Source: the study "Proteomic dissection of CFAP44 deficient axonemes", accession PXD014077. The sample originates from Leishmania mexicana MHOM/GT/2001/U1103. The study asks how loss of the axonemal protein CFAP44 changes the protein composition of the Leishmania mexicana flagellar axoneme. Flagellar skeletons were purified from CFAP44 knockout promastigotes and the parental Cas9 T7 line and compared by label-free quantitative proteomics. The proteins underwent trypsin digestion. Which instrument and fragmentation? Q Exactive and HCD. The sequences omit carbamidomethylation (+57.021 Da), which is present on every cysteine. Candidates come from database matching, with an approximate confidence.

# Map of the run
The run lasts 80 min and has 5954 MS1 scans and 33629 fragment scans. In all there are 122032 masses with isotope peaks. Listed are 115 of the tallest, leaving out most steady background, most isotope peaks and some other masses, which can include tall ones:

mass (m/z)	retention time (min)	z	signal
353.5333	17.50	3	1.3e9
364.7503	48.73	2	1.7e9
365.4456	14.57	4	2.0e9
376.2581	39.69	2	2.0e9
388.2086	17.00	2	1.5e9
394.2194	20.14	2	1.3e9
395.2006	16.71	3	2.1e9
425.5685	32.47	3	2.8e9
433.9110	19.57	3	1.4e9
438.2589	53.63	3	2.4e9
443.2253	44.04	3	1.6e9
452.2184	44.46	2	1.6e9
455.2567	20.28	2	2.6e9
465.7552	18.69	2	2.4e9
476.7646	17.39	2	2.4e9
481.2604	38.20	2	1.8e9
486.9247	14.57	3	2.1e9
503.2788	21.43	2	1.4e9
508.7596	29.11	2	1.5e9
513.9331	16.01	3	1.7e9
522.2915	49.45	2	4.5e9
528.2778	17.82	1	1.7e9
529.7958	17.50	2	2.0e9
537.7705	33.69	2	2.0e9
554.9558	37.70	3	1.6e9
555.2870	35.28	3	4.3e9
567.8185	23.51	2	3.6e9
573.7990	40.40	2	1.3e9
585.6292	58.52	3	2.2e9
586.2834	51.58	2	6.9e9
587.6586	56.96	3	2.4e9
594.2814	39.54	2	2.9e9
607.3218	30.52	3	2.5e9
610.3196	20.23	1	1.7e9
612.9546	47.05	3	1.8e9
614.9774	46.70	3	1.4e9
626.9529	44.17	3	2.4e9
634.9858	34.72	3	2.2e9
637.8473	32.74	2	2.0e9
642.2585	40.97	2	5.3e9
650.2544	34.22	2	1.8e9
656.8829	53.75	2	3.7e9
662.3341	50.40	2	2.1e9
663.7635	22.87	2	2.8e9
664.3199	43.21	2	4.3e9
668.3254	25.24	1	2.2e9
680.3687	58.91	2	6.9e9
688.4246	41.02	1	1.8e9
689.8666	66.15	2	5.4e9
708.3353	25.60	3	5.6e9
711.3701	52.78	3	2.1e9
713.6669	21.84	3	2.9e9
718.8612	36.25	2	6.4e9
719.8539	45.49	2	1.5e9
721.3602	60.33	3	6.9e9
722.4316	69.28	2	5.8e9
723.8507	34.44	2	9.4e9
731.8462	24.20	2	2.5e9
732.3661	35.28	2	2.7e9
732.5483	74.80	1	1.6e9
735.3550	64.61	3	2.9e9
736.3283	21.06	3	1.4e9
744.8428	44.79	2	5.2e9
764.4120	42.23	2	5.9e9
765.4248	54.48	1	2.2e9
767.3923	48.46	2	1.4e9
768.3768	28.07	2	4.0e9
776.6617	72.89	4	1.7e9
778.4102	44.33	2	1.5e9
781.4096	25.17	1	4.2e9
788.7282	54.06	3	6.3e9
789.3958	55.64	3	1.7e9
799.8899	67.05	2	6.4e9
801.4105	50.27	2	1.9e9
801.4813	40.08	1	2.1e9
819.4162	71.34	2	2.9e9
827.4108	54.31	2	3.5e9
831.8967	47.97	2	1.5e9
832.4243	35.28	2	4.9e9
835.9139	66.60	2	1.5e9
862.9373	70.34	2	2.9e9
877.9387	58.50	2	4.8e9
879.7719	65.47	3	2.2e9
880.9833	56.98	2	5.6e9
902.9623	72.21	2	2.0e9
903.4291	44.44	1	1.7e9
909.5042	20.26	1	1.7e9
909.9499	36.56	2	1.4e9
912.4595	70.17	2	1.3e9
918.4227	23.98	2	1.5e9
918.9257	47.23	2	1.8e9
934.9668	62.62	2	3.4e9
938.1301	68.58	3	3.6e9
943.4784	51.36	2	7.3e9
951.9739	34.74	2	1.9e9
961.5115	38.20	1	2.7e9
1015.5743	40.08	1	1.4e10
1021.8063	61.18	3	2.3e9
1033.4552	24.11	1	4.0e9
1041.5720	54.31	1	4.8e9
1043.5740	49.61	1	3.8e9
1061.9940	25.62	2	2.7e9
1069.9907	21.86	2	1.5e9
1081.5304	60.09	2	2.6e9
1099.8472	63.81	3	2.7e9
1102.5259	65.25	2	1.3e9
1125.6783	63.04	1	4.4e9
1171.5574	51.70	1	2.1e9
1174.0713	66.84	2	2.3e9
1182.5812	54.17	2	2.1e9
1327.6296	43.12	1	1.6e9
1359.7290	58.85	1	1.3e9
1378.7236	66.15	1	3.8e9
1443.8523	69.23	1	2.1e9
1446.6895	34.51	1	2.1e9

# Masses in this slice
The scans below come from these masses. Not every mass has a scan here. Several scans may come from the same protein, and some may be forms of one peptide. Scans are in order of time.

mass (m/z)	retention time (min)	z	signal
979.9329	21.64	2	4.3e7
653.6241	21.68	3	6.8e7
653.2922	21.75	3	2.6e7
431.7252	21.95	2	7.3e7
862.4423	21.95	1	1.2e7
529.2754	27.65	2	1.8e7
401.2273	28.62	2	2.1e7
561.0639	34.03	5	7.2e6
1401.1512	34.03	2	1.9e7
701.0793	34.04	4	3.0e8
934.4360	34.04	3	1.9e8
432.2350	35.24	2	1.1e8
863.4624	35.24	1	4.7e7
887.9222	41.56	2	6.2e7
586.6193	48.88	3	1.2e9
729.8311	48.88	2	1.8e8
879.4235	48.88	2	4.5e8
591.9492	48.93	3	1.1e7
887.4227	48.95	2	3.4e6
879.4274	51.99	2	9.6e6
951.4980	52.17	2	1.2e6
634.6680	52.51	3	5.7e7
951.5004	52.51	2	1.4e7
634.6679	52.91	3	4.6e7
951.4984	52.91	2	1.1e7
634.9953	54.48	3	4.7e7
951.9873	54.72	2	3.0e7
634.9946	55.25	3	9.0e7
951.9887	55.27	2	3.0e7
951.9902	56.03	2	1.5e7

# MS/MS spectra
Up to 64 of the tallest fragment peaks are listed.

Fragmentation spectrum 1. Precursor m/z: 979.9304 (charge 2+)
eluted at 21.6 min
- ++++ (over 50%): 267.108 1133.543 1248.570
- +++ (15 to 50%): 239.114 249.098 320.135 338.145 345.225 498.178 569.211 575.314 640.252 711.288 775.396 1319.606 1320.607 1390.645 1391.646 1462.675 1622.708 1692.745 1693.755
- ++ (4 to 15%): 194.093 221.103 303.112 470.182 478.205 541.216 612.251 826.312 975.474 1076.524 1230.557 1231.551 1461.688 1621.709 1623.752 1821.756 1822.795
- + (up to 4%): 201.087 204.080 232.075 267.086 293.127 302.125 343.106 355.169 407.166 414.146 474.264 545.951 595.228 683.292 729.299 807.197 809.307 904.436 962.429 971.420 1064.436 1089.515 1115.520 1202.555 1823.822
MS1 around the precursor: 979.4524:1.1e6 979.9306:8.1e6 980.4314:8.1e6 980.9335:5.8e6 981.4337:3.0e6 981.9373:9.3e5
Annotation:
EA internal: 201.087
AC-28 internal: 204.080
AC internal: 232.075
a2: 239.114
b2-18: 249.098
b2: 267.108
ACA internal: 303.112
b3-18: 320.135
b3: 338.145
y3: 345.225
a4: 470.182
y4: 474.264
b4: 498.178
a5: 541.216
b5: 569.211
y5: 575.314
a6: 612.251
b6: 640.252
a7: 683.292
b7: 711.288
y7: 775.396
b8: 826.312
y8: 904.436
prec-17(2+): 971.420
y9: 975.474
y10: 1076.524
y11: 1133.543
y12-18: 1230.557
y12-17: 1231.551
y12: 1248.570
y13: 1319.606
y13 13C: 1320.607
y14: 1390.645
y14 13C: 1391.646
y15: 1461.688
y16: 1621.709
y16 13C: 1622.708
y17: 1692.745
y17 13C: 1693.755
Putative peptide: HEACAAAN(+0.98)GTAEAETEAVR
Posterior probability: 0.99

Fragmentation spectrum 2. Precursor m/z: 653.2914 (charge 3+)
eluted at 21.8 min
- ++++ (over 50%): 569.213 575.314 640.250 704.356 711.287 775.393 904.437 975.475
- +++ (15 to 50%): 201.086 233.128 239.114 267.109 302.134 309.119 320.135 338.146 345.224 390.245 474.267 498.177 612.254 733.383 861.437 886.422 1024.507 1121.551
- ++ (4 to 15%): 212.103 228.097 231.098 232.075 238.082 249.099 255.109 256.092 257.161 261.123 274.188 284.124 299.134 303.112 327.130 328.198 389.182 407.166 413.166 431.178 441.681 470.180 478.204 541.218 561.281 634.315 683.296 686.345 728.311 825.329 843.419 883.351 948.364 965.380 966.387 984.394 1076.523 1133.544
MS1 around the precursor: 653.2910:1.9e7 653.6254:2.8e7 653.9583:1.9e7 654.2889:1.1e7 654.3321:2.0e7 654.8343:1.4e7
Relative to scan 1, this peptide measures about 0.99 Da lighter. The peaks in common include scan 1's y3, y4, y5, y7, y8, y9, y10 and y11. Moved by the same mass: that scan's b8 to 825.329.
Annotation:
EA internal: 201.086
ET internal: 231.098
AC internal: 232.075
a2: 239.114
b2-18: 249.099
y2-17: 257.161
b2: 267.109
y2: 274.188
TAE-18 internal: 284.124
TAE internal: 302.134
ACA internal: 303.112
b3-18: 320.135
y3-17: 328.198
b3: 338.146
y3: 345.224
b8(2+): 413.166
EAET internal: 431.178
b9(2+): 441.681
a4: 470.180
y4: 474.267
b4: 498.177
a5: 541.218
b5: 569.213
y5: 575.314
a6: 612.254
b6: 640.250
a7: 683.296
y6-18: 686.345
y6: 704.356
b7: 711.287
y7: 775.393
b8: 825.329
y8-18: 886.422
y8: 904.437
b10-18: 965.380
y9: 975.475
y10: 1076.523
y11: 1133.544
Putative peptide: HEACAAANGTAEAETEAVR
Posterior probability: 0.99

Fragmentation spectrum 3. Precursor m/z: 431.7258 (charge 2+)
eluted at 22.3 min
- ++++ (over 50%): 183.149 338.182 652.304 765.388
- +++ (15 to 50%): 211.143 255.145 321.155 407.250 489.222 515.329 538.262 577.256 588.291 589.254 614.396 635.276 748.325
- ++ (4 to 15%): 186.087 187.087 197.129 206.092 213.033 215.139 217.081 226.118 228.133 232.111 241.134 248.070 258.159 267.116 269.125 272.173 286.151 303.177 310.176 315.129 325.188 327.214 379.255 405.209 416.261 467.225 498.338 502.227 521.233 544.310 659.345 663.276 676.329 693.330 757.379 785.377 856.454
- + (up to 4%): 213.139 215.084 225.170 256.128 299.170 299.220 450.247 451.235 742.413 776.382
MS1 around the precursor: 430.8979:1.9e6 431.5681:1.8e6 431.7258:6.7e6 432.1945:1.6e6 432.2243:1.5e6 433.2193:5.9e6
Annotation:
a2: 183.149
NA internal: 186.087
b2: 211.143
LN internal: 228.133
LNA internal: 299.170
NAE internal: 315.129
y2-17: 321.155
b3: 325.188
y2: 338.182
y3: 467.225
y4-17: 521.233
y4: 538.262
y5-17: 635.276
y5: 652.304
y6: 765.388
Putative peptide: PLNAEYR
Posterior probability: 0.99

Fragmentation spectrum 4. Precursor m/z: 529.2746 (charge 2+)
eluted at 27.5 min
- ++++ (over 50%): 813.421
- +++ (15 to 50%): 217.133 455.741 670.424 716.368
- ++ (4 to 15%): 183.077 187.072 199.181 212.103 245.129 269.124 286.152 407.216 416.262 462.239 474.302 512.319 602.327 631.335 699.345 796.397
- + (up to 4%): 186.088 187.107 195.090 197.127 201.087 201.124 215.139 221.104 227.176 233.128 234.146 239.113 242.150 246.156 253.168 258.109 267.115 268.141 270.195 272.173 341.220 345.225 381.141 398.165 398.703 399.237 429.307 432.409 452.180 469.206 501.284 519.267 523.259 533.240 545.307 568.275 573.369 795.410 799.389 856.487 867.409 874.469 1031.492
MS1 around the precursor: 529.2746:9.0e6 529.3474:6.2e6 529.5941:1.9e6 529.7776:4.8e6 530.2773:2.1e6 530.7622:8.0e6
Annotation:
GE internal: 187.072
PN internal: 212.103
a2: 217.133
AVA internal: 242.150
b2: 245.129
y2: 246.156
PNG internal: 269.124
y3: 345.225
PNGE internal: 398.165
y8-17(2+): 398.703
y4-17: 399.237
y8(2+): 407.216
y4: 416.262
y9(2+): 455.741
PNGEA internal: 469.206
y5: 545.307
PNGEAV internal: 568.275
y6: 602.327
y7-17: 699.345
y7: 716.368
y8-18: 795.410
y8-17: 796.397
y8: 813.421
Putative peptide: FPPNGEAVAR
Posterior probability: 0.99
Probably co-isolated: EAGEPVTVVR, 2+, precursor 528.79. Ions: b2 201.087, b3 258.109, y4 474.302, y5 573.369, y6 670.424, y8 856.487

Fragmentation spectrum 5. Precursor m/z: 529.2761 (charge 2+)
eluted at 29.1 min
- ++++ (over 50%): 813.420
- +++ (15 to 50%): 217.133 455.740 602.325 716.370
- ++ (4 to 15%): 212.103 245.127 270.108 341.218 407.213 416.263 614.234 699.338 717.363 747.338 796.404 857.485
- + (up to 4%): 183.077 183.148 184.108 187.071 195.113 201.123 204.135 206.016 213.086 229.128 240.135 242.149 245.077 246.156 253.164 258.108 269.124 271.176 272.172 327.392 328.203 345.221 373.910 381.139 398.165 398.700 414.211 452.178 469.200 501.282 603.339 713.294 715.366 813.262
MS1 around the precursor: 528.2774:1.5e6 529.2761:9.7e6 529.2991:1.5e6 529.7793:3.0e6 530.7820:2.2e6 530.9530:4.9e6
The same precursor as scan 4, but 2 min later. Recurring here: scan 4's y2, y3, y4, y6, y7, y8, y8(2+) and y9(2+).
Annotation:
PN-28 internal: 184.108
GE internal: 187.071
PP internal: 195.113
PN internal: 212.103
a2: 217.133
y2-17: 229.128
AVA internal: 242.149
b2: 245.127
y2: 246.156
GEA internal: 258.108
PNG internal: 269.124
y3: 345.221
PNGE internal: 398.165
y8-17(2+): 398.700
y8(2+): 407.213
y4: 416.263
y9(2+): 455.740
PNGEA internal: 469.200
y6: 602.325
y7-17: 699.338
y7: 716.370
y8: 813.420
Putative peptide: FPPNGEAVAR
Posterior probability: 0.99

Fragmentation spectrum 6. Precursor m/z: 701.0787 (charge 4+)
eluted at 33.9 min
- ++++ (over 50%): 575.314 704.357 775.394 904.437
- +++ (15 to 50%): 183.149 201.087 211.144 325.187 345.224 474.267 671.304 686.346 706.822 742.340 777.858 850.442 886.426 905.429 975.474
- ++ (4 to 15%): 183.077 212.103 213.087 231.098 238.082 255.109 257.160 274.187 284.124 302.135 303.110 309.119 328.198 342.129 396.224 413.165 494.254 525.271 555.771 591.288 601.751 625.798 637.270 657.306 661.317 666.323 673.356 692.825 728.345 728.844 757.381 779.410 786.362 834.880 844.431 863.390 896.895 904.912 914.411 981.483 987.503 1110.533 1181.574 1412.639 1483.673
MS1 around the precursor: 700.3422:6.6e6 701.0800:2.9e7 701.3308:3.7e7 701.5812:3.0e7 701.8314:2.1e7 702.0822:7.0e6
Against scan 2, the neutral mass is about 843.43 Da heavier. Recurring here: that scan's y2, y3, y4, y5, y6, y7, y8 and y9. Moved by the same mass, divided by the ion's charge: scan 2's b2 to 1110.533 (b9 here), b3 to 1181.574 (b10 here), b5 to 1412.639 (b12 here), b6 to 1483.673 (b13 here), b8(2+) to 834.880 (b15(2+) here).
Annotation:
AE-18 internal: 183.077
a2: 183.149
AE internal: 201.087
b2: 211.144
ET-18 internal: 213.087
ET internal: 231.098
y2-17: 257.160
y2: 274.187
TAE-18 internal: 284.124
TAE internal: 302.135
ACA internal: 303.110
b3: 325.187
y3-17: 328.198
y3: 345.224
b4: 396.224
y4: 474.267
b5: 525.271
b9(2+): 555.771
y5: 575.314
b10(2+): 591.288
b11(2+): 671.304
y6-18: 686.346
y6: 704.357
b12(2+): 706.822
b13(2+): 742.340
y7-18: 757.381
y7: 775.394
b14(2+): 777.858
b15(2+): 834.880
b7: 844.431
b16(2+): 863.390
y8-18: 886.426
y8: 904.437
b17-18(2+): 904.912
y9: 975.474
b8: 981.483
b9: 1110.533
b10: 1181.574
b12: 1412.639
b13: 1483.673
Putative peptide: PLNAEYRHEACAAANGTAEAETEAVR
Posterior probability: 0.99

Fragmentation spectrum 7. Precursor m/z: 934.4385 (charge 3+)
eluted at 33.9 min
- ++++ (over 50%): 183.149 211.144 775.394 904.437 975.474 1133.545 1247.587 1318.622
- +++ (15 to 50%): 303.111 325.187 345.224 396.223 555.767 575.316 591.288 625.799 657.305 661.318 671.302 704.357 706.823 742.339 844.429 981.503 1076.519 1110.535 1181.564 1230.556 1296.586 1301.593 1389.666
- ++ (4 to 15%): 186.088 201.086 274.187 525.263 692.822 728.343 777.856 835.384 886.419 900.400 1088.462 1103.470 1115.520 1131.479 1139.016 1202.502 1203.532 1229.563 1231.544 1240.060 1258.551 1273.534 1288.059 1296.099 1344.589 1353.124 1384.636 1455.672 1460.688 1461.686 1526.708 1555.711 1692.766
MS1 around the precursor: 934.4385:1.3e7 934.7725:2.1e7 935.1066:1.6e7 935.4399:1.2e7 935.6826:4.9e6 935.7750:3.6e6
The same neutral mass as scan 6, in a different charge state and at about the same time. Shared peaks include that scan's b14(2+), y2, y3, y5, y6, y7, y8 and y9.
Annotation:
a2: 183.149
NA internal: 186.088
AE internal: 201.086
b2: 211.144
y2: 274.187
ACA internal: 303.111
b3: 325.187
y3: 345.224
b4: 396.223
b5: 525.263
b9(2+): 555.767
y5: 575.316
b10(2+): 591.288
b11(2+): 671.302
y6: 704.357
b12(2+): 706.823
b13(2+): 742.339
y7: 775.394
b14(2+): 777.856
b7: 844.429
y8-18: 886.419
y8: 904.437
y9: 975.474
y10: 1076.519
b9: 1110.535
y11-18: 1115.520
y11: 1133.545
y21(2+): 1139.016
b10: 1181.564
y22(2+): 1203.532
y12-18: 1229.563
y12-17: 1230.556
y12: 1247.587
y13-17: 1301.593
y13: 1318.622
y14: 1389.666
y15: 1460.688
y15 13C: 1461.686
Putative peptide: PLNAEYRHEACAAANGTAEAETEAVR
Posterior probability: 0.99

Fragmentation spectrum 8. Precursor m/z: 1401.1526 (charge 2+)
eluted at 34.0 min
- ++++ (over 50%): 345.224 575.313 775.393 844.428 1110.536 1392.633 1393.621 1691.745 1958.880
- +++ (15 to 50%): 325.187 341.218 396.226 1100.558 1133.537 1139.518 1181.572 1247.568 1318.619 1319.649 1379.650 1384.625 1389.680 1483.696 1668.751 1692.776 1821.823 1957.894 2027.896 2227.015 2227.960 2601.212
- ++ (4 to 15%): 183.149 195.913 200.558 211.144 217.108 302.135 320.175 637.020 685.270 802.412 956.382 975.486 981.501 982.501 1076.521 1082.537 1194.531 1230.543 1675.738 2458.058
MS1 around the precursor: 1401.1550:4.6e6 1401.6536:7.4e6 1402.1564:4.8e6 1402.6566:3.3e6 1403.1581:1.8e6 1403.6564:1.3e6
Same neutral mass as scan 7, at another charge and at about the same time. Recurring here: scan 7's y5, y7, y9, y10, y11, y12, y13 and y14.
Annotation:
a2: 183.149
b2: 211.144
TAE internal: 302.135
b3: 325.187
y3: 345.224
b4: 396.226
y5: 575.313
y7: 775.393
b7: 844.428
y9: 975.486
b8: 981.501
y10: 1076.521
a9: 1082.537
b9: 1110.536
y11: 1133.537
b10: 1181.572
y22-18(2+): 1194.531
y12-17: 1230.543
y12: 1247.568
y13: 1318.619
y14: 1389.680
prec-17(2+): 1392.633
b13: 1483.696
b15: 1668.751
y17: 1691.745
y19: 1957.894
b21: 2227.015
Putative peptide: PLNAEYRHEACAAANGTAEAETEAVR
Posterior probability: 0.99

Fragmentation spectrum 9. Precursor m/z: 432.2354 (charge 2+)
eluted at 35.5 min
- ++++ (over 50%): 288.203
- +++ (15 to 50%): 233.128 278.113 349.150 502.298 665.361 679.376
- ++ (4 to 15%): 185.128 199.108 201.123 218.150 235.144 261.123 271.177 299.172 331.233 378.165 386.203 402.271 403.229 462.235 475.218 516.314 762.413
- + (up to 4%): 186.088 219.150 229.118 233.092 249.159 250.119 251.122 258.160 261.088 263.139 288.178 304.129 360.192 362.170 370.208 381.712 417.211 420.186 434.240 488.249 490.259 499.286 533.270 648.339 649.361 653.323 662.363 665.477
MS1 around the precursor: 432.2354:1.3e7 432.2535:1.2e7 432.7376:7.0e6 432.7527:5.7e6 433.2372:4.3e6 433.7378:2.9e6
Annotation:
b2: 199.108
DL-28 internal: 201.123
DL internal: 229.118
PY-28 internal: 233.128
YV-28 internal: 235.144
PY internal: 261.123
YV internal: 263.139
y2-17: 271.177
y2: 288.203
PYV internal: 360.192
b3: 362.170
YVD internal: 378.165
y6(2+): 381.712
y3-17: 386.203
y3: 403.229
PYVD internal: 475.218
y4: 502.298
y5-17: 648.339
y5: 665.361
y6: 762.413
Putative peptide: TPYVDLR
Posterior probability: 0.99
Probably co-isolated: ALYNALAK, 2+, precursor 432.25. Ions: b2 185.128, y2 218.150, y3 331.233, y4 402.271, b4 462.235, y5 516.314, b5 533.270, y6 679.376

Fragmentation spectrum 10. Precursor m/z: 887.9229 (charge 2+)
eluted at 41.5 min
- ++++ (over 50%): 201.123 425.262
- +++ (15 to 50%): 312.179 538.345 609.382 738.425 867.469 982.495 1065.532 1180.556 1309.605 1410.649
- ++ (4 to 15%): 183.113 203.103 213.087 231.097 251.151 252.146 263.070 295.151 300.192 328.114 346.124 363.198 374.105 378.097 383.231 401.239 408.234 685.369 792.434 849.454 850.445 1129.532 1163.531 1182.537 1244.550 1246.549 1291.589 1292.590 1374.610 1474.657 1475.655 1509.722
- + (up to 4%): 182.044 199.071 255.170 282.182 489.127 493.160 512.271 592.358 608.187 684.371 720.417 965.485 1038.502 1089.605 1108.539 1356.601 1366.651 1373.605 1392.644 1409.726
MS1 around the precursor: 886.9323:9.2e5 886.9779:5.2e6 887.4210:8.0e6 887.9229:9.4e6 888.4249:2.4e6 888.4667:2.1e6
Annotation:
b2-18: 183.113
b2: 201.123
TE-28 internal: 203.103
TE-18 internal: 213.087
TE internal: 231.097
LH internal: 251.151
DM(+15.99) internal: 263.070
b3-18: 282.182
y2-17: 295.151
b3: 300.192
y2: 312.179
TED-18 internal: 328.114
TED internal: 346.124
DM(+15.99)D internal: 378.097
b4-18: 383.231
b4: 401.239
y3-17: 408.234
y3: 425.262
TEDM(+15.99) internal: 493.160
b5-18: 512.271
y4: 538.345
y5-17: 592.358
y5: 609.382
y6-18: 720.417
y6: 738.425
y7-18: 849.454
y7-17: 850.445
y7: 867.469
y8: 982.495
y9-64: 1065.532
y9: 1129.532
y10-64: 1180.556
y10: 1244.550
y11-64: 1309.605
y11: 1373.605
y11 13C: 1374.610
y12-64: 1410.649
y12: 1474.657
y12 13C: 1475.655
y13-64: 1509.722
Putative peptide: SLVTEDM(+15.99)DEEAILHR at M+1
Posterior probability: 0.99

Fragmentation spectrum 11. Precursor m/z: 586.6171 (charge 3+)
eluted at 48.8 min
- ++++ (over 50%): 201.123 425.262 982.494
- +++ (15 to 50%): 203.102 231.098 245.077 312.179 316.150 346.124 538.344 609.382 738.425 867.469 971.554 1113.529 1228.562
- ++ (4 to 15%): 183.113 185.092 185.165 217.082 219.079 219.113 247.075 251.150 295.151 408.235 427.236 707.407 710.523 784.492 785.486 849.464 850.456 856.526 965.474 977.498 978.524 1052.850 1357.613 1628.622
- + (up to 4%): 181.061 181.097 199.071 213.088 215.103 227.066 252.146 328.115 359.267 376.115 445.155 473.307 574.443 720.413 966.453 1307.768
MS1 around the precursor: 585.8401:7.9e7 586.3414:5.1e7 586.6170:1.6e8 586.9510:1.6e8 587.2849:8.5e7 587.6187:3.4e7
Annotation:
b2-18: 183.113
b2: 201.123
TE-28 internal: 203.102
TE-18 internal: 213.088
ED-28 internal: 217.082
DM-28 internal: 219.079
ED-18 internal: 227.066
TE internal: 231.098
ED internal: 245.077
DM internal: 247.075
LH internal: 251.150
y2-17: 295.151
y2: 312.179
TED-18 internal: 328.115
TED internal: 346.124
EDM internal: 376.115
y3-17: 408.235
y3: 425.262
DEEA internal: 445.155
y4: 538.344
y5: 609.382
y6-18: 720.413
y6: 738.425
y7-18: 849.464
y7: 867.469
y8-17: 965.474
y8: 982.494
y9: 1113.529
y10: 1228.562
y11: 1357.613
Putative peptide: SLVTEDMDEEAILHR
Posterior probability: 0.99
Probably co-isolated: TVDAPTLNVLK, 2+, precursor 585.84. Ions: b3 316.150, y3 359.267, y4 473.307, y7 784.492

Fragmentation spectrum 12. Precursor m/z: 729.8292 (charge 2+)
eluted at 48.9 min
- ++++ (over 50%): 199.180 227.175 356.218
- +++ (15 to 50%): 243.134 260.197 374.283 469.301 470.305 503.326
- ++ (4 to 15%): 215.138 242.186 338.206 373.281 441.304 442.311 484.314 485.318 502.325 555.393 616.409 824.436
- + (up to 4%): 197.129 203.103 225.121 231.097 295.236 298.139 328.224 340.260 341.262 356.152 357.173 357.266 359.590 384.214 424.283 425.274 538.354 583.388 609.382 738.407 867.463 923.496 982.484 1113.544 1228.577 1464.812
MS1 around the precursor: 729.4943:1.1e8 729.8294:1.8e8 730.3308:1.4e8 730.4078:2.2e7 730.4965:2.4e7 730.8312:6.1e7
Relative to scan 11, this peptide measures about 299.19 Da lighter. The two peak together, so the shorter may have broken off the longer in the ion source. The peaks in common include scan 11's y4, y5, y7, y8, y9 and y10.
Annotation:
a2: 203.103
b2: 231.097
y4: 538.354
y5: 609.382
y7: 867.463
y8: 982.484
y9: 1113.544
y10: 1228.577
Putative peptide: TEDMDEEAILHR
Posterior probability: 0.75

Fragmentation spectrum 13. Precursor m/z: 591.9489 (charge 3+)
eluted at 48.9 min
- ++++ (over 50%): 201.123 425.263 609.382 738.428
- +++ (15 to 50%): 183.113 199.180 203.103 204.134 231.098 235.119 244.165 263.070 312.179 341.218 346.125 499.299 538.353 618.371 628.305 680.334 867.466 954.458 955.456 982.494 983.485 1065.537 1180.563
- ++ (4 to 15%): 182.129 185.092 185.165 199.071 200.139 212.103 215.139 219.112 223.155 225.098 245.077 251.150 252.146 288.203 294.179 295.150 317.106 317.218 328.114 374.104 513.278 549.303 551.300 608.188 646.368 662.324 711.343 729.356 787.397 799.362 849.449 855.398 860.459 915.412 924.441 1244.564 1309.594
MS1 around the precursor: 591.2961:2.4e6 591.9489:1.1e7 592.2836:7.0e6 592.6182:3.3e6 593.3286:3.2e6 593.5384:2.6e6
Compared with scan 11, the neutral mass is about 16.00 Da heavier. Recurring here: scan 11's b2, y2, y3, y4, y5, y6, y7 and y8. Moved by the same mass: that scan's y10 to 1244.564.
Annotation:
b2-18: 183.113
b2: 201.123
TE-28 internal: 203.103
LH-28 internal: 223.155
TE internal: 231.098
ED internal: 245.077
LH internal: 251.150
DM(+15.99) internal: 263.070
y2-17: 295.150
y2: 312.179
TED-18 internal: 328.114
TED internal: 346.125
y3: 425.263
y4: 538.353
y5: 609.382
y6: 738.428
y7-18: 849.449
y7: 867.466
y8: 982.494
y9-64: 1065.537
y10-64: 1180.563
y10: 1244.564
Putative peptide: SLVTEDM(+15.99)DEEAILHR
Posterior probability: 0.99
Probably co-isolated: RGDIADTADAYATSAFK, 3+, precursor 591.62. Ions: y2 294.179, b5 513.278, b6 628.305, b7 729.356, y7 787.397, b9 915.412

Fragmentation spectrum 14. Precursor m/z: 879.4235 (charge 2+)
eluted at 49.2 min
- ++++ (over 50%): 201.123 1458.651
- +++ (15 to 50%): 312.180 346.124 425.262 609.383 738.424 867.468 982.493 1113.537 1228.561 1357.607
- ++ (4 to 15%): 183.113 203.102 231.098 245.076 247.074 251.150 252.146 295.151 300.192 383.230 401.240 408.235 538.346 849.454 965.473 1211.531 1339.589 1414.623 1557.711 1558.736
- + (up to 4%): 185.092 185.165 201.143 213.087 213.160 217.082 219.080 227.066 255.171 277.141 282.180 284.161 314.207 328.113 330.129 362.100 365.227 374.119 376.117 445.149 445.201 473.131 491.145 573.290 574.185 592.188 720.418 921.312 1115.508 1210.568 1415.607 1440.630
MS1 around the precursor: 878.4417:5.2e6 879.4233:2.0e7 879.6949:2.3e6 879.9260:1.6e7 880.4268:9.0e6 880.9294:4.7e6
The same neutral mass as scan 11, in a different charge state and at about the same time. Recurring here: that scan's y4, y5, y6, y7, y8, y9, y10 and y11.
Annotation:
b2-18: 183.113
LV-28 internal: 185.165
b2: 201.123
TE-28 internal: 203.102
TE-18 internal: 213.087
LV internal: 213.160
ED-28 internal: 217.082
DM-28 internal: 219.080
ED-18 internal: 227.066
TE internal: 231.098
ED internal: 245.076
DM internal: 247.074
LH internal: 251.150
b3-18: 282.180
y2-17: 295.151
b3: 300.192
y2: 312.180
LVT internal: 314.207
TED-18 internal: 328.113
EEA internal: 330.129
TED internal: 346.124
DMD internal: 362.100
DEE internal: 374.119
EDM internal: 376.117
b4-18: 383.230
b4: 401.240
y3-17: 408.235
y3: 425.262
EDMD internal: 491.145
y4: 538.346
y5: 609.383
y6-18: 720.418
y6: 738.424
y7-18: 849.454
y7: 867.468
y8-17: 965.473
y8: 982.493
y9: 1113.537
y10-17: 1211.531
y10: 1228.561
y11-18: 1339.589
y11: 1357.607
y12-18: 1440.630
y12: 1458.651
y13: 1557.711
Putative peptide: SLVTEDMDEEAILHR
Posterior probability: 0.99

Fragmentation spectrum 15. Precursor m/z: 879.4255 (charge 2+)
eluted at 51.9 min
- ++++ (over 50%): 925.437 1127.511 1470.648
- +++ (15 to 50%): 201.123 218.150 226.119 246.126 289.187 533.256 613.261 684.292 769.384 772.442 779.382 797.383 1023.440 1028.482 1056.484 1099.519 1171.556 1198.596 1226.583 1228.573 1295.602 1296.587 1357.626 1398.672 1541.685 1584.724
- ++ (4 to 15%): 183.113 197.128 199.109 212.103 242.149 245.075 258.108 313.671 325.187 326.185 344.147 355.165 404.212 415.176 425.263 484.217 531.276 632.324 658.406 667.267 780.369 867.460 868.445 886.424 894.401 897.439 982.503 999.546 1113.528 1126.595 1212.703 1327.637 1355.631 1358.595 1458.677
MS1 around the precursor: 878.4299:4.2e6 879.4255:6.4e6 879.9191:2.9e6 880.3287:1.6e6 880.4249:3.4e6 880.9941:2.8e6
The same precursor as scan 14, but 3 min later. The peaks in common include that scan's b2, y3, y7, y8, y9, y10, y11 and y12.
Annotation:
b2-18: 183.113
b2: 201.123
y3: 425.263
y7: 867.460
y8: 982.503
y9: 1113.528
y10: 1228.573
y11: 1357.626
y12: 1458.677
Putative peptide: SLVTEDMDEEAILHR
Posterior probability: 0.90

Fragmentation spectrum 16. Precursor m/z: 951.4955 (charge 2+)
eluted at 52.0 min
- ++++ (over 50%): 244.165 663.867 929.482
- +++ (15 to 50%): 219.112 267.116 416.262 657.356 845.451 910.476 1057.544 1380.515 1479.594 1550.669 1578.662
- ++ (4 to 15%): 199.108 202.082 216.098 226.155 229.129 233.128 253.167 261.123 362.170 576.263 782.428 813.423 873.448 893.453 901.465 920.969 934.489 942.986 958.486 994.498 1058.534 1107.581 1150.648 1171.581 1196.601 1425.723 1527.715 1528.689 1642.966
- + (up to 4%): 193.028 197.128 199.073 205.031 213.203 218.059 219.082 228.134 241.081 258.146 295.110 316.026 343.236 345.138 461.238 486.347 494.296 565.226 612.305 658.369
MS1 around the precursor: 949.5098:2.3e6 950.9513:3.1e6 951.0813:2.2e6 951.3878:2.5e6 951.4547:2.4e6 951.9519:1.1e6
Annotation:
b2: 199.108
y2-17: 229.129
b3: 362.170
y4: 416.262
b4: 461.238
b5: 576.263
y12(2+): 663.867
y8: 813.423
b7: 845.451
y9-17: 893.453
y9: 910.476
prec-17(2+): 942.986
y10: 1057.544
Putative peptide: TPYVDLRFPPNGEAVAR
Posterior probability: 0.99

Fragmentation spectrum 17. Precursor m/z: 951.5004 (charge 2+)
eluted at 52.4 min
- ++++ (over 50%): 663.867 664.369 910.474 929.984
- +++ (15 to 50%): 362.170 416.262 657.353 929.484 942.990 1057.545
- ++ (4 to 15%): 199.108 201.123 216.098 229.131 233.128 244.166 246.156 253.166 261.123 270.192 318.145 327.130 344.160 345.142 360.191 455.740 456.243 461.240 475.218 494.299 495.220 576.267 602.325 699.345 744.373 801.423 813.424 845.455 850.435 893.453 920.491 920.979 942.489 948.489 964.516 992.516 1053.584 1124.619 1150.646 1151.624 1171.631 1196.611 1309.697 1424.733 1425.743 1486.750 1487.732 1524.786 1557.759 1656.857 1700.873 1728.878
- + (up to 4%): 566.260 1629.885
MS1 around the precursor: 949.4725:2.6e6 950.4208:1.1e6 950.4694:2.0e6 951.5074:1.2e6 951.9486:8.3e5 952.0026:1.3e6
Same precursor as scan 16 and at about the same time. Shared peaks include scan 16's b4, b5, b7, y4, y8, y9, y10 and y12(2+).
Annotation:
b2: 199.108
y2-17: 229.131
PY-28 internal: 233.128
y2: 246.156
PY internal: 261.123
LR internal: 270.192
b3-18: 344.160
PYV internal: 360.191
b3: 362.170
y4: 416.262
y9(2+): 455.740
y9(2+) 13C: 456.243
b4: 461.240
PYVD internal: 475.218
PPNGE internal: 495.220
PPNGEA internal: 566.260
b5: 576.267
y6: 602.325
y12(2+): 663.867
y12(2+) 13C: 664.369
y7-17: 699.345
y8: 813.424
b7: 845.455
y9-17: 893.453
y9: 910.474
prec-18(2+): 942.489
prec-17(2+): 942.990
b8: 992.516
y10: 1057.545
y11-17: 1196.611
y12-17: 1309.697
y13-17: 1424.733
y13-17 13C: 1425.743
b13: 1486.750
b14: 1557.759
b15: 1656.857
Putative peptide: TPYVDLRFPPNGEAVAR
Posterior probability: 0.99

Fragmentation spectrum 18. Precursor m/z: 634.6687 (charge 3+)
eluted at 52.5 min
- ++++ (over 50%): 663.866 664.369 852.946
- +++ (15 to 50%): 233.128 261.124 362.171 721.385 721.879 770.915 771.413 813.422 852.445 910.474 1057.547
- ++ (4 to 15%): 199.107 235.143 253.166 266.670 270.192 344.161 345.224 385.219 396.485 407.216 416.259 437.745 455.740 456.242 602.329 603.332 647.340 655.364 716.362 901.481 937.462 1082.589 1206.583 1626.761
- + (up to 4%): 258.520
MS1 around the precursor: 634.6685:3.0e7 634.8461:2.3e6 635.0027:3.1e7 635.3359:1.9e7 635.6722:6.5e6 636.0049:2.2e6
Same neutral mass as scan 17, in a different charge state and at about the same time. Recurring here: scan 17's b3, y4, y6, y8, y9, y9(2+), y10 and y12(2+).
Annotation:
b2: 199.107
PY-28 internal: 233.128
PY internal: 261.124
LR internal: 270.192
b3-18: 344.161
y3: 345.224
b3: 362.171
DLR internal: 385.219
y8(2+): 407.216
y4: 416.259
y9(2+): 455.740
y6: 602.329
y12(2+): 663.866
y12(2+) 13C: 664.369
y7: 716.362
y13(2+): 721.385
y14(2+): 770.915
y8: 813.422
y15(2+): 852.445
y9: 910.474
y10: 1057.547
Putative peptide: TPYVDLRFPPNGEAVAR
Posterior probability: 0.99

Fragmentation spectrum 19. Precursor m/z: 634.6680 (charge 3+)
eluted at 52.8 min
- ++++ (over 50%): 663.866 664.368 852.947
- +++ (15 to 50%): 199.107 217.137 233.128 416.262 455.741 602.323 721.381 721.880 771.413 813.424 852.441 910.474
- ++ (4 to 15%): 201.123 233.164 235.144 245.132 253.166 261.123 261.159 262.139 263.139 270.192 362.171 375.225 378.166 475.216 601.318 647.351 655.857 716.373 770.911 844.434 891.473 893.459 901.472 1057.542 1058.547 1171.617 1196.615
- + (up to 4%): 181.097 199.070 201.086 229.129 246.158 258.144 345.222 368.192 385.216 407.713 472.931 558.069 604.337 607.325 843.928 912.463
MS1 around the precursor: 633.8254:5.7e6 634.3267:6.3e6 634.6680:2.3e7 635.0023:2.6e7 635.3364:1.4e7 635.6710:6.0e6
Same precursor as scan 18 and at about the same time. Shared peaks include scan 18's y8, y9, y9(2+), y10, y12(2+), y13(2+), y14(2+) and y15(2+).
Annotation:
b2-18: 181.097
b2: 199.107
EA internal: 201.086
y2-17: 229.129
PY-28 internal: 233.128
YV-28 internal: 235.144
y2: 246.158
PY internal: 261.123
YV internal: 263.139
LR internal: 270.192
y3: 345.222
b3: 362.171
YVD internal: 378.166
y4: 416.262
y9(2+): 455.741
PYVD internal: 475.216
y6: 602.323
y11(2+): 607.325
y12(2+): 663.866
y12(2+) 13C: 664.368
y7: 716.373
y13(2+): 721.381
y13(2+) 13C: 721.880
y14(2+): 770.911
y8: 813.424
y15-17(2+): 843.928
y15-17(2+) 13C: 844.434
y15(2+): 852.441
y15(2+) 13C: 852.947
y9-17: 893.459
y9: 910.474
y10: 1057.542
y10 13C: 1058.547
y11-17: 1196.615
Putative peptide: TPYVDLRFPPNGEAVAR
Posterior probability: 0.99

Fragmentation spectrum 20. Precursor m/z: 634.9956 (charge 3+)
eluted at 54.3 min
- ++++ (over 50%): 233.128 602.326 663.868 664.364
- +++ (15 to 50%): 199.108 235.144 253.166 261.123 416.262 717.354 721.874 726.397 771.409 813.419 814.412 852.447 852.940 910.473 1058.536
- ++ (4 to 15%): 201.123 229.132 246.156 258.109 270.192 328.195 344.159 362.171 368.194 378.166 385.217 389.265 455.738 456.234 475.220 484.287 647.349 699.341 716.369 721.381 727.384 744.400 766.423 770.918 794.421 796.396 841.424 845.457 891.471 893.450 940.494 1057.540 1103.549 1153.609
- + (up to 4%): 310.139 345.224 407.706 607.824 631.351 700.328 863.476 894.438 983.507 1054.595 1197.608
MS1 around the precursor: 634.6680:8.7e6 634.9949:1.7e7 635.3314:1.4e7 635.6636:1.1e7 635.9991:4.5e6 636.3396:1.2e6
Relative to scan 17, this peptide measures about 0.98 Da heavier. Recurring here: scan 17's b2, b3, b7, y2, y4 and y6. Moved by the same mass, divided by the ion's charge: scan 17's y8 to 814.412, y9(2+) to 456.234, y10 to 1058.536, y12(2+) to 664.364.
Annotation:
b2: 199.108
y2-17: 229.132
PY-28 internal: 233.128
y2: 246.156
GEA internal: 258.109
PY internal: 261.123
LR internal: 270.192
PPN(+0.98) internal: 310.139
y3-17: 328.195
b3-18: 344.159
y3: 345.224
b3: 362.171
YVD internal: 378.166
y8(2+): 407.706
y4: 416.262
y9(2+): 456.234
PYVD internal: 475.220
VDLR internal: 484.287
y6: 602.326
y11(2+): 607.824
y12(2+): 664.364
y7-18: 699.341
y7-17: 700.328
y7: 717.354
y13(2+): 721.874
PYVDLR internal: 744.400
y14(2+): 771.409
y8-18: 796.396
y8: 814.412
b7: 845.457
y15(2+): 852.940
y9-18: 893.450
y9-17: 894.438
y10: 1058.536
y11-17: 1197.608
Putative peptide: TPYVDLRFPPN(+0.98)GEAVAR
Posterior probability: 0.98

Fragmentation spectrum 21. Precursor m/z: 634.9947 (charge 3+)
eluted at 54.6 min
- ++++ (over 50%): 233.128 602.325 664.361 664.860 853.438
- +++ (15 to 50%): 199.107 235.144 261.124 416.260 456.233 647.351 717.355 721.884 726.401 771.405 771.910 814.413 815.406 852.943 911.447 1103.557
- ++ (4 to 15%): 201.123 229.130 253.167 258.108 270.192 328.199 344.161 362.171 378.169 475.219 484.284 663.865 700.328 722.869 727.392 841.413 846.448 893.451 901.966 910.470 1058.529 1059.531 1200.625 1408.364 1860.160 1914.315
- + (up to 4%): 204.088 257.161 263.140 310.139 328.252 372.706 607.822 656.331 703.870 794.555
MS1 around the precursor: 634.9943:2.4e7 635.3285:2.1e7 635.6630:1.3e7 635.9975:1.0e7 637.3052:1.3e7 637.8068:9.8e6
The same precursor as scan 20 and at about the same time. The peaks in common include scan 20's y8, y9(2+), y10, y11(2+), y12(2+), y13(2+), y14(2+) and y15(2+).
Annotation:
b2: 199.107
y2-17: 229.130
PY-28 internal: 233.128
YV-28 internal: 235.144
GEA internal: 258.108
PY internal: 261.124
YV internal: 263.140
LR internal: 270.192
PPN(+0.98) internal: 310.139
y3-17: 328.199
b3-18: 344.161
b3: 362.171
YVD internal: 378.169
y4: 416.260
y9(2+): 456.233
PYVD internal: 475.219
y6: 602.325
y11(2+): 607.822
y12(2+): 664.361
y12(2+) 13C: 664.860
y7-17: 700.328
y7: 717.355
y13(2+): 721.884
y14(2+): 771.405
y14(2+) 13C: 771.910
y8: 814.413
y15(2+): 852.943
y15(2+) 13C: 853.438
y9-18: 893.451
y9: 911.447
y10: 1058.529
y10 13C: 1059.531
Putative peptide: TPYVDLRFPPN(+0.98)GEAVAR
Posterior probability: 0.99

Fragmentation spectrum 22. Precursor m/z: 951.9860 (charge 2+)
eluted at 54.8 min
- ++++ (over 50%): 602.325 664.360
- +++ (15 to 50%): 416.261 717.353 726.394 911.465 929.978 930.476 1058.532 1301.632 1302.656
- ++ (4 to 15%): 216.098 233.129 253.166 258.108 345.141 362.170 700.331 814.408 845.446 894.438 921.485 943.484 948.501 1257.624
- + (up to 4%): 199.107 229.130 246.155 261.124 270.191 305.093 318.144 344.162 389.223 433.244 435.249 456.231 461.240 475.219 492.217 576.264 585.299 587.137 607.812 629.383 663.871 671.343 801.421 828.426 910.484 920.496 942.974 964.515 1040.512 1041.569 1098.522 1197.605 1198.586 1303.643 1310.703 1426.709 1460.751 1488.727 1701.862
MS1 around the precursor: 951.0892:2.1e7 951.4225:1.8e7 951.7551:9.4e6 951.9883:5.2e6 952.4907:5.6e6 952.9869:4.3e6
Same neutral mass as scan 21, in a different charge state and at about the same time. Shared peaks include scan 21's y6, y7, y8, y9, y9(2+), y10, y11(2+) and y12(2+).
Annotation:
b2: 199.107
y2-17: 229.130
PY-28 internal: 233.129
y2: 246.155
GEA internal: 258.108
PY internal: 261.124
LR internal: 270.191
b3-18: 344.162
b3: 362.170
y4: 416.261
a4: 433.244
y9(2+): 456.231
b4: 461.240
PYVD internal: 475.219
b5: 576.264
y6-17: 585.299
y6: 602.325
y11(2+): 607.812
y12(2+): 664.360
b6-18: 671.343
y7-17: 700.331
y7: 717.353
y8: 814.408
b7-17: 828.426
b7: 845.446
y9-17: 894.438
y9: 911.465
prec-18(2+): 942.974
prec-17(2+): 943.484
y10-18: 1040.512
y10: 1058.532
y11-17: 1197.605
b11: 1301.632
y12-17: 1310.703
Putative peptide: TPYVDLRFPPN(+0.98)GEAVAR
Posterior probability: 0.99

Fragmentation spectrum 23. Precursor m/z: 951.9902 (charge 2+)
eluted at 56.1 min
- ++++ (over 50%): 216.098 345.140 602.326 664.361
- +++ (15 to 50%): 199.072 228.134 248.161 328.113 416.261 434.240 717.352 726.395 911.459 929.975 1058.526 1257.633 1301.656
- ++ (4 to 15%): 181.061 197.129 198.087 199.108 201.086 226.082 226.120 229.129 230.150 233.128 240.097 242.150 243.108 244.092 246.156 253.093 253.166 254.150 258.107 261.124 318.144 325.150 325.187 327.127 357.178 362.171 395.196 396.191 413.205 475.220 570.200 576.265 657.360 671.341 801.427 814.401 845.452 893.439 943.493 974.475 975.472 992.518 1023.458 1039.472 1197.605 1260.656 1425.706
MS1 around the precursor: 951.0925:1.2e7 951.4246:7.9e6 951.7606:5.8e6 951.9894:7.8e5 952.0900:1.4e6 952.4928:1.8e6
The same neutral mass as scan 20, at another charge, but 2 min later. Recurring here: scan 20's b7, y2, y4, y6, y7, y8, y10 and y12(2+).
Annotation:
b2: 199.108
EA internal: 201.086
y2-17: 229.129
PY-28 internal: 233.128
GEA-18 internal: 240.097
AVA internal: 242.150
y2: 246.156
GEA internal: 258.107
PY internal: 261.124
GEAV internal: 357.178
b3: 362.171
y4: 416.261
PYVD internal: 475.220
b5: 576.265
y6: 602.326
y12(2+): 664.361
b6-18: 671.341
y7: 717.352
y8: 814.401
b7: 845.452
y9-18: 893.439
y9: 911.459
b8: 992.518
y10: 1058.526
y11-17: 1197.605
b11: 1301.656
y13-17: 1425.706
Putative peptide: TPYVDLRFPPN(+0.98)GEAVAR
Posterior probability: 0.99

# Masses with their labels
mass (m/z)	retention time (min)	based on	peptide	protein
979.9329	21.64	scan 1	HEACAAAN(+0.98)GTAEAETEAVR	Calpain catalytic domain-containing protein (E8NHG6)
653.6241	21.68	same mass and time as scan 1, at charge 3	HEACAAAN(+0.98)GTAEAETEAVR	Calpain catalytic domain-containing protein (E8NHG6)
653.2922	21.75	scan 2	HEACAAANGTAEAETEAVR	Calpain catalytic domain-containing protein (E8NHG6)
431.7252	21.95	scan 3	PLNAEYR	Calpain catalytic domain-containing protein (E8NHG6)
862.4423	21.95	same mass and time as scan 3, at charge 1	PLNAEYR	Calpain catalytic domain-containing protein (E8NHG6)
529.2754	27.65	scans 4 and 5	FPPNGEAVAR	Calpain catalytic domain-containing protein (E8NHG6)
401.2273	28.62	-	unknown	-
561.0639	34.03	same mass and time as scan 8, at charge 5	PLNAEYRHEACAAANGTAEAETEAVR	Calpain catalytic domain-containing protein (E8NHG6)
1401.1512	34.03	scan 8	PLNAEYRHEACAAANGTAEAETEAVR	Calpain catalytic domain-containing protein (E8NHG6)
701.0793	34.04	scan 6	PLNAEYRHEACAAANGTAEAETEAVR	Calpain catalytic domain-containing protein (E8NHG6)
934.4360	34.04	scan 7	PLNAEYRHEACAAANGTAEAETEAVR	Calpain catalytic domain-containing protein (E8NHG6)
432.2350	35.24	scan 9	TPYVDLR	Calpain catalytic domain-containing protein (E8NHG6)
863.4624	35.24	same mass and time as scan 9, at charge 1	TPYVDLR	Calpain catalytic domain-containing protein (E8NHG6)
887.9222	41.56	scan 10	SLVTEDM(+15.99)DEEAILHR at M+1	Calpain catalytic domain-containing protein (E8NHG6)
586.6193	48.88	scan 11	SLVTEDMDEEAILHR	Calpain catalytic domain-containing protein (E8NHG6)
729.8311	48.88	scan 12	TEDMDEEAILHR (uncertain)	Calpain catalytic domain-containing protein (E8NHG6), if the peptide is right
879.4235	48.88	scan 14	SLVTEDMDEEAILHR	Calpain catalytic domain-containing protein (E8NHG6)
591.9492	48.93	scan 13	SLVTEDM(+15.99)DEEAILHR	Calpain catalytic domain-containing protein (E8NHG6)
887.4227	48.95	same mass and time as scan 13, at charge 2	SLVTEDM(+15.99)DEEAILHR	Calpain catalytic domain-containing protein (E8NHG6)
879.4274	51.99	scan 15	SLVTEDMDEEAILHR	Calpain catalytic domain-containing protein (E8NHG6)
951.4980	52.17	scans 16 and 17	TPYVDLRFPPNGEAVAR	Calpain catalytic domain-containing protein (E8NHG6)
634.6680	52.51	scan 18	TPYVDLRFPPNGEAVAR	Calpain catalytic domain-containing protein (E8NHG6)
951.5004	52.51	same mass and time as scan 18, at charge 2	TPYVDLRFPPNGEAVAR	Calpain catalytic domain-containing protein (E8NHG6)
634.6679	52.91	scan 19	TPYVDLRFPPNGEAVAR	Calpain catalytic domain-containing protein (E8NHG6)
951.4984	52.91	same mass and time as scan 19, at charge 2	TPYVDLRFPPNGEAVAR	Calpain catalytic domain-containing protein (E8NHG6)
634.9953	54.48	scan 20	TPYVDLRFPPN(+0.98)GEAVAR	Calpain catalytic domain-containing protein (E8NHG6)
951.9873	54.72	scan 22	TPYVDLRFPPN(+0.98)GEAVAR	Calpain catalytic domain-containing protein (E8NHG6)
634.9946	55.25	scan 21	TPYVDLRFPPN(+0.98)GEAVAR	Calpain catalytic domain-containing protein (E8NHG6)
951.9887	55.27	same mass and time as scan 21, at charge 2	TPYVDLRFPPN(+0.98)GEAVAR	Calpain catalytic domain-containing protein (E8NHG6)
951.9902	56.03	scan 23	TPYVDLRFPPN(+0.98)GEAVAR	Calpain catalytic domain-containing protein (E8NHG6)

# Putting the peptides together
- Scans 1, 2, 3, 4, 5, 6, 7, 8, 9, 10, 11, 13, 14, 15, 16, 17, 18, 19, 20, 21, 22 and 23: 7 peptides of Calpain catalytic domain-containing protein (LmxM_30_0440_1, E8NHG6). These scans cover residues 167-207 and 213-229 of its 724 residues. Scan 12 may belong here too.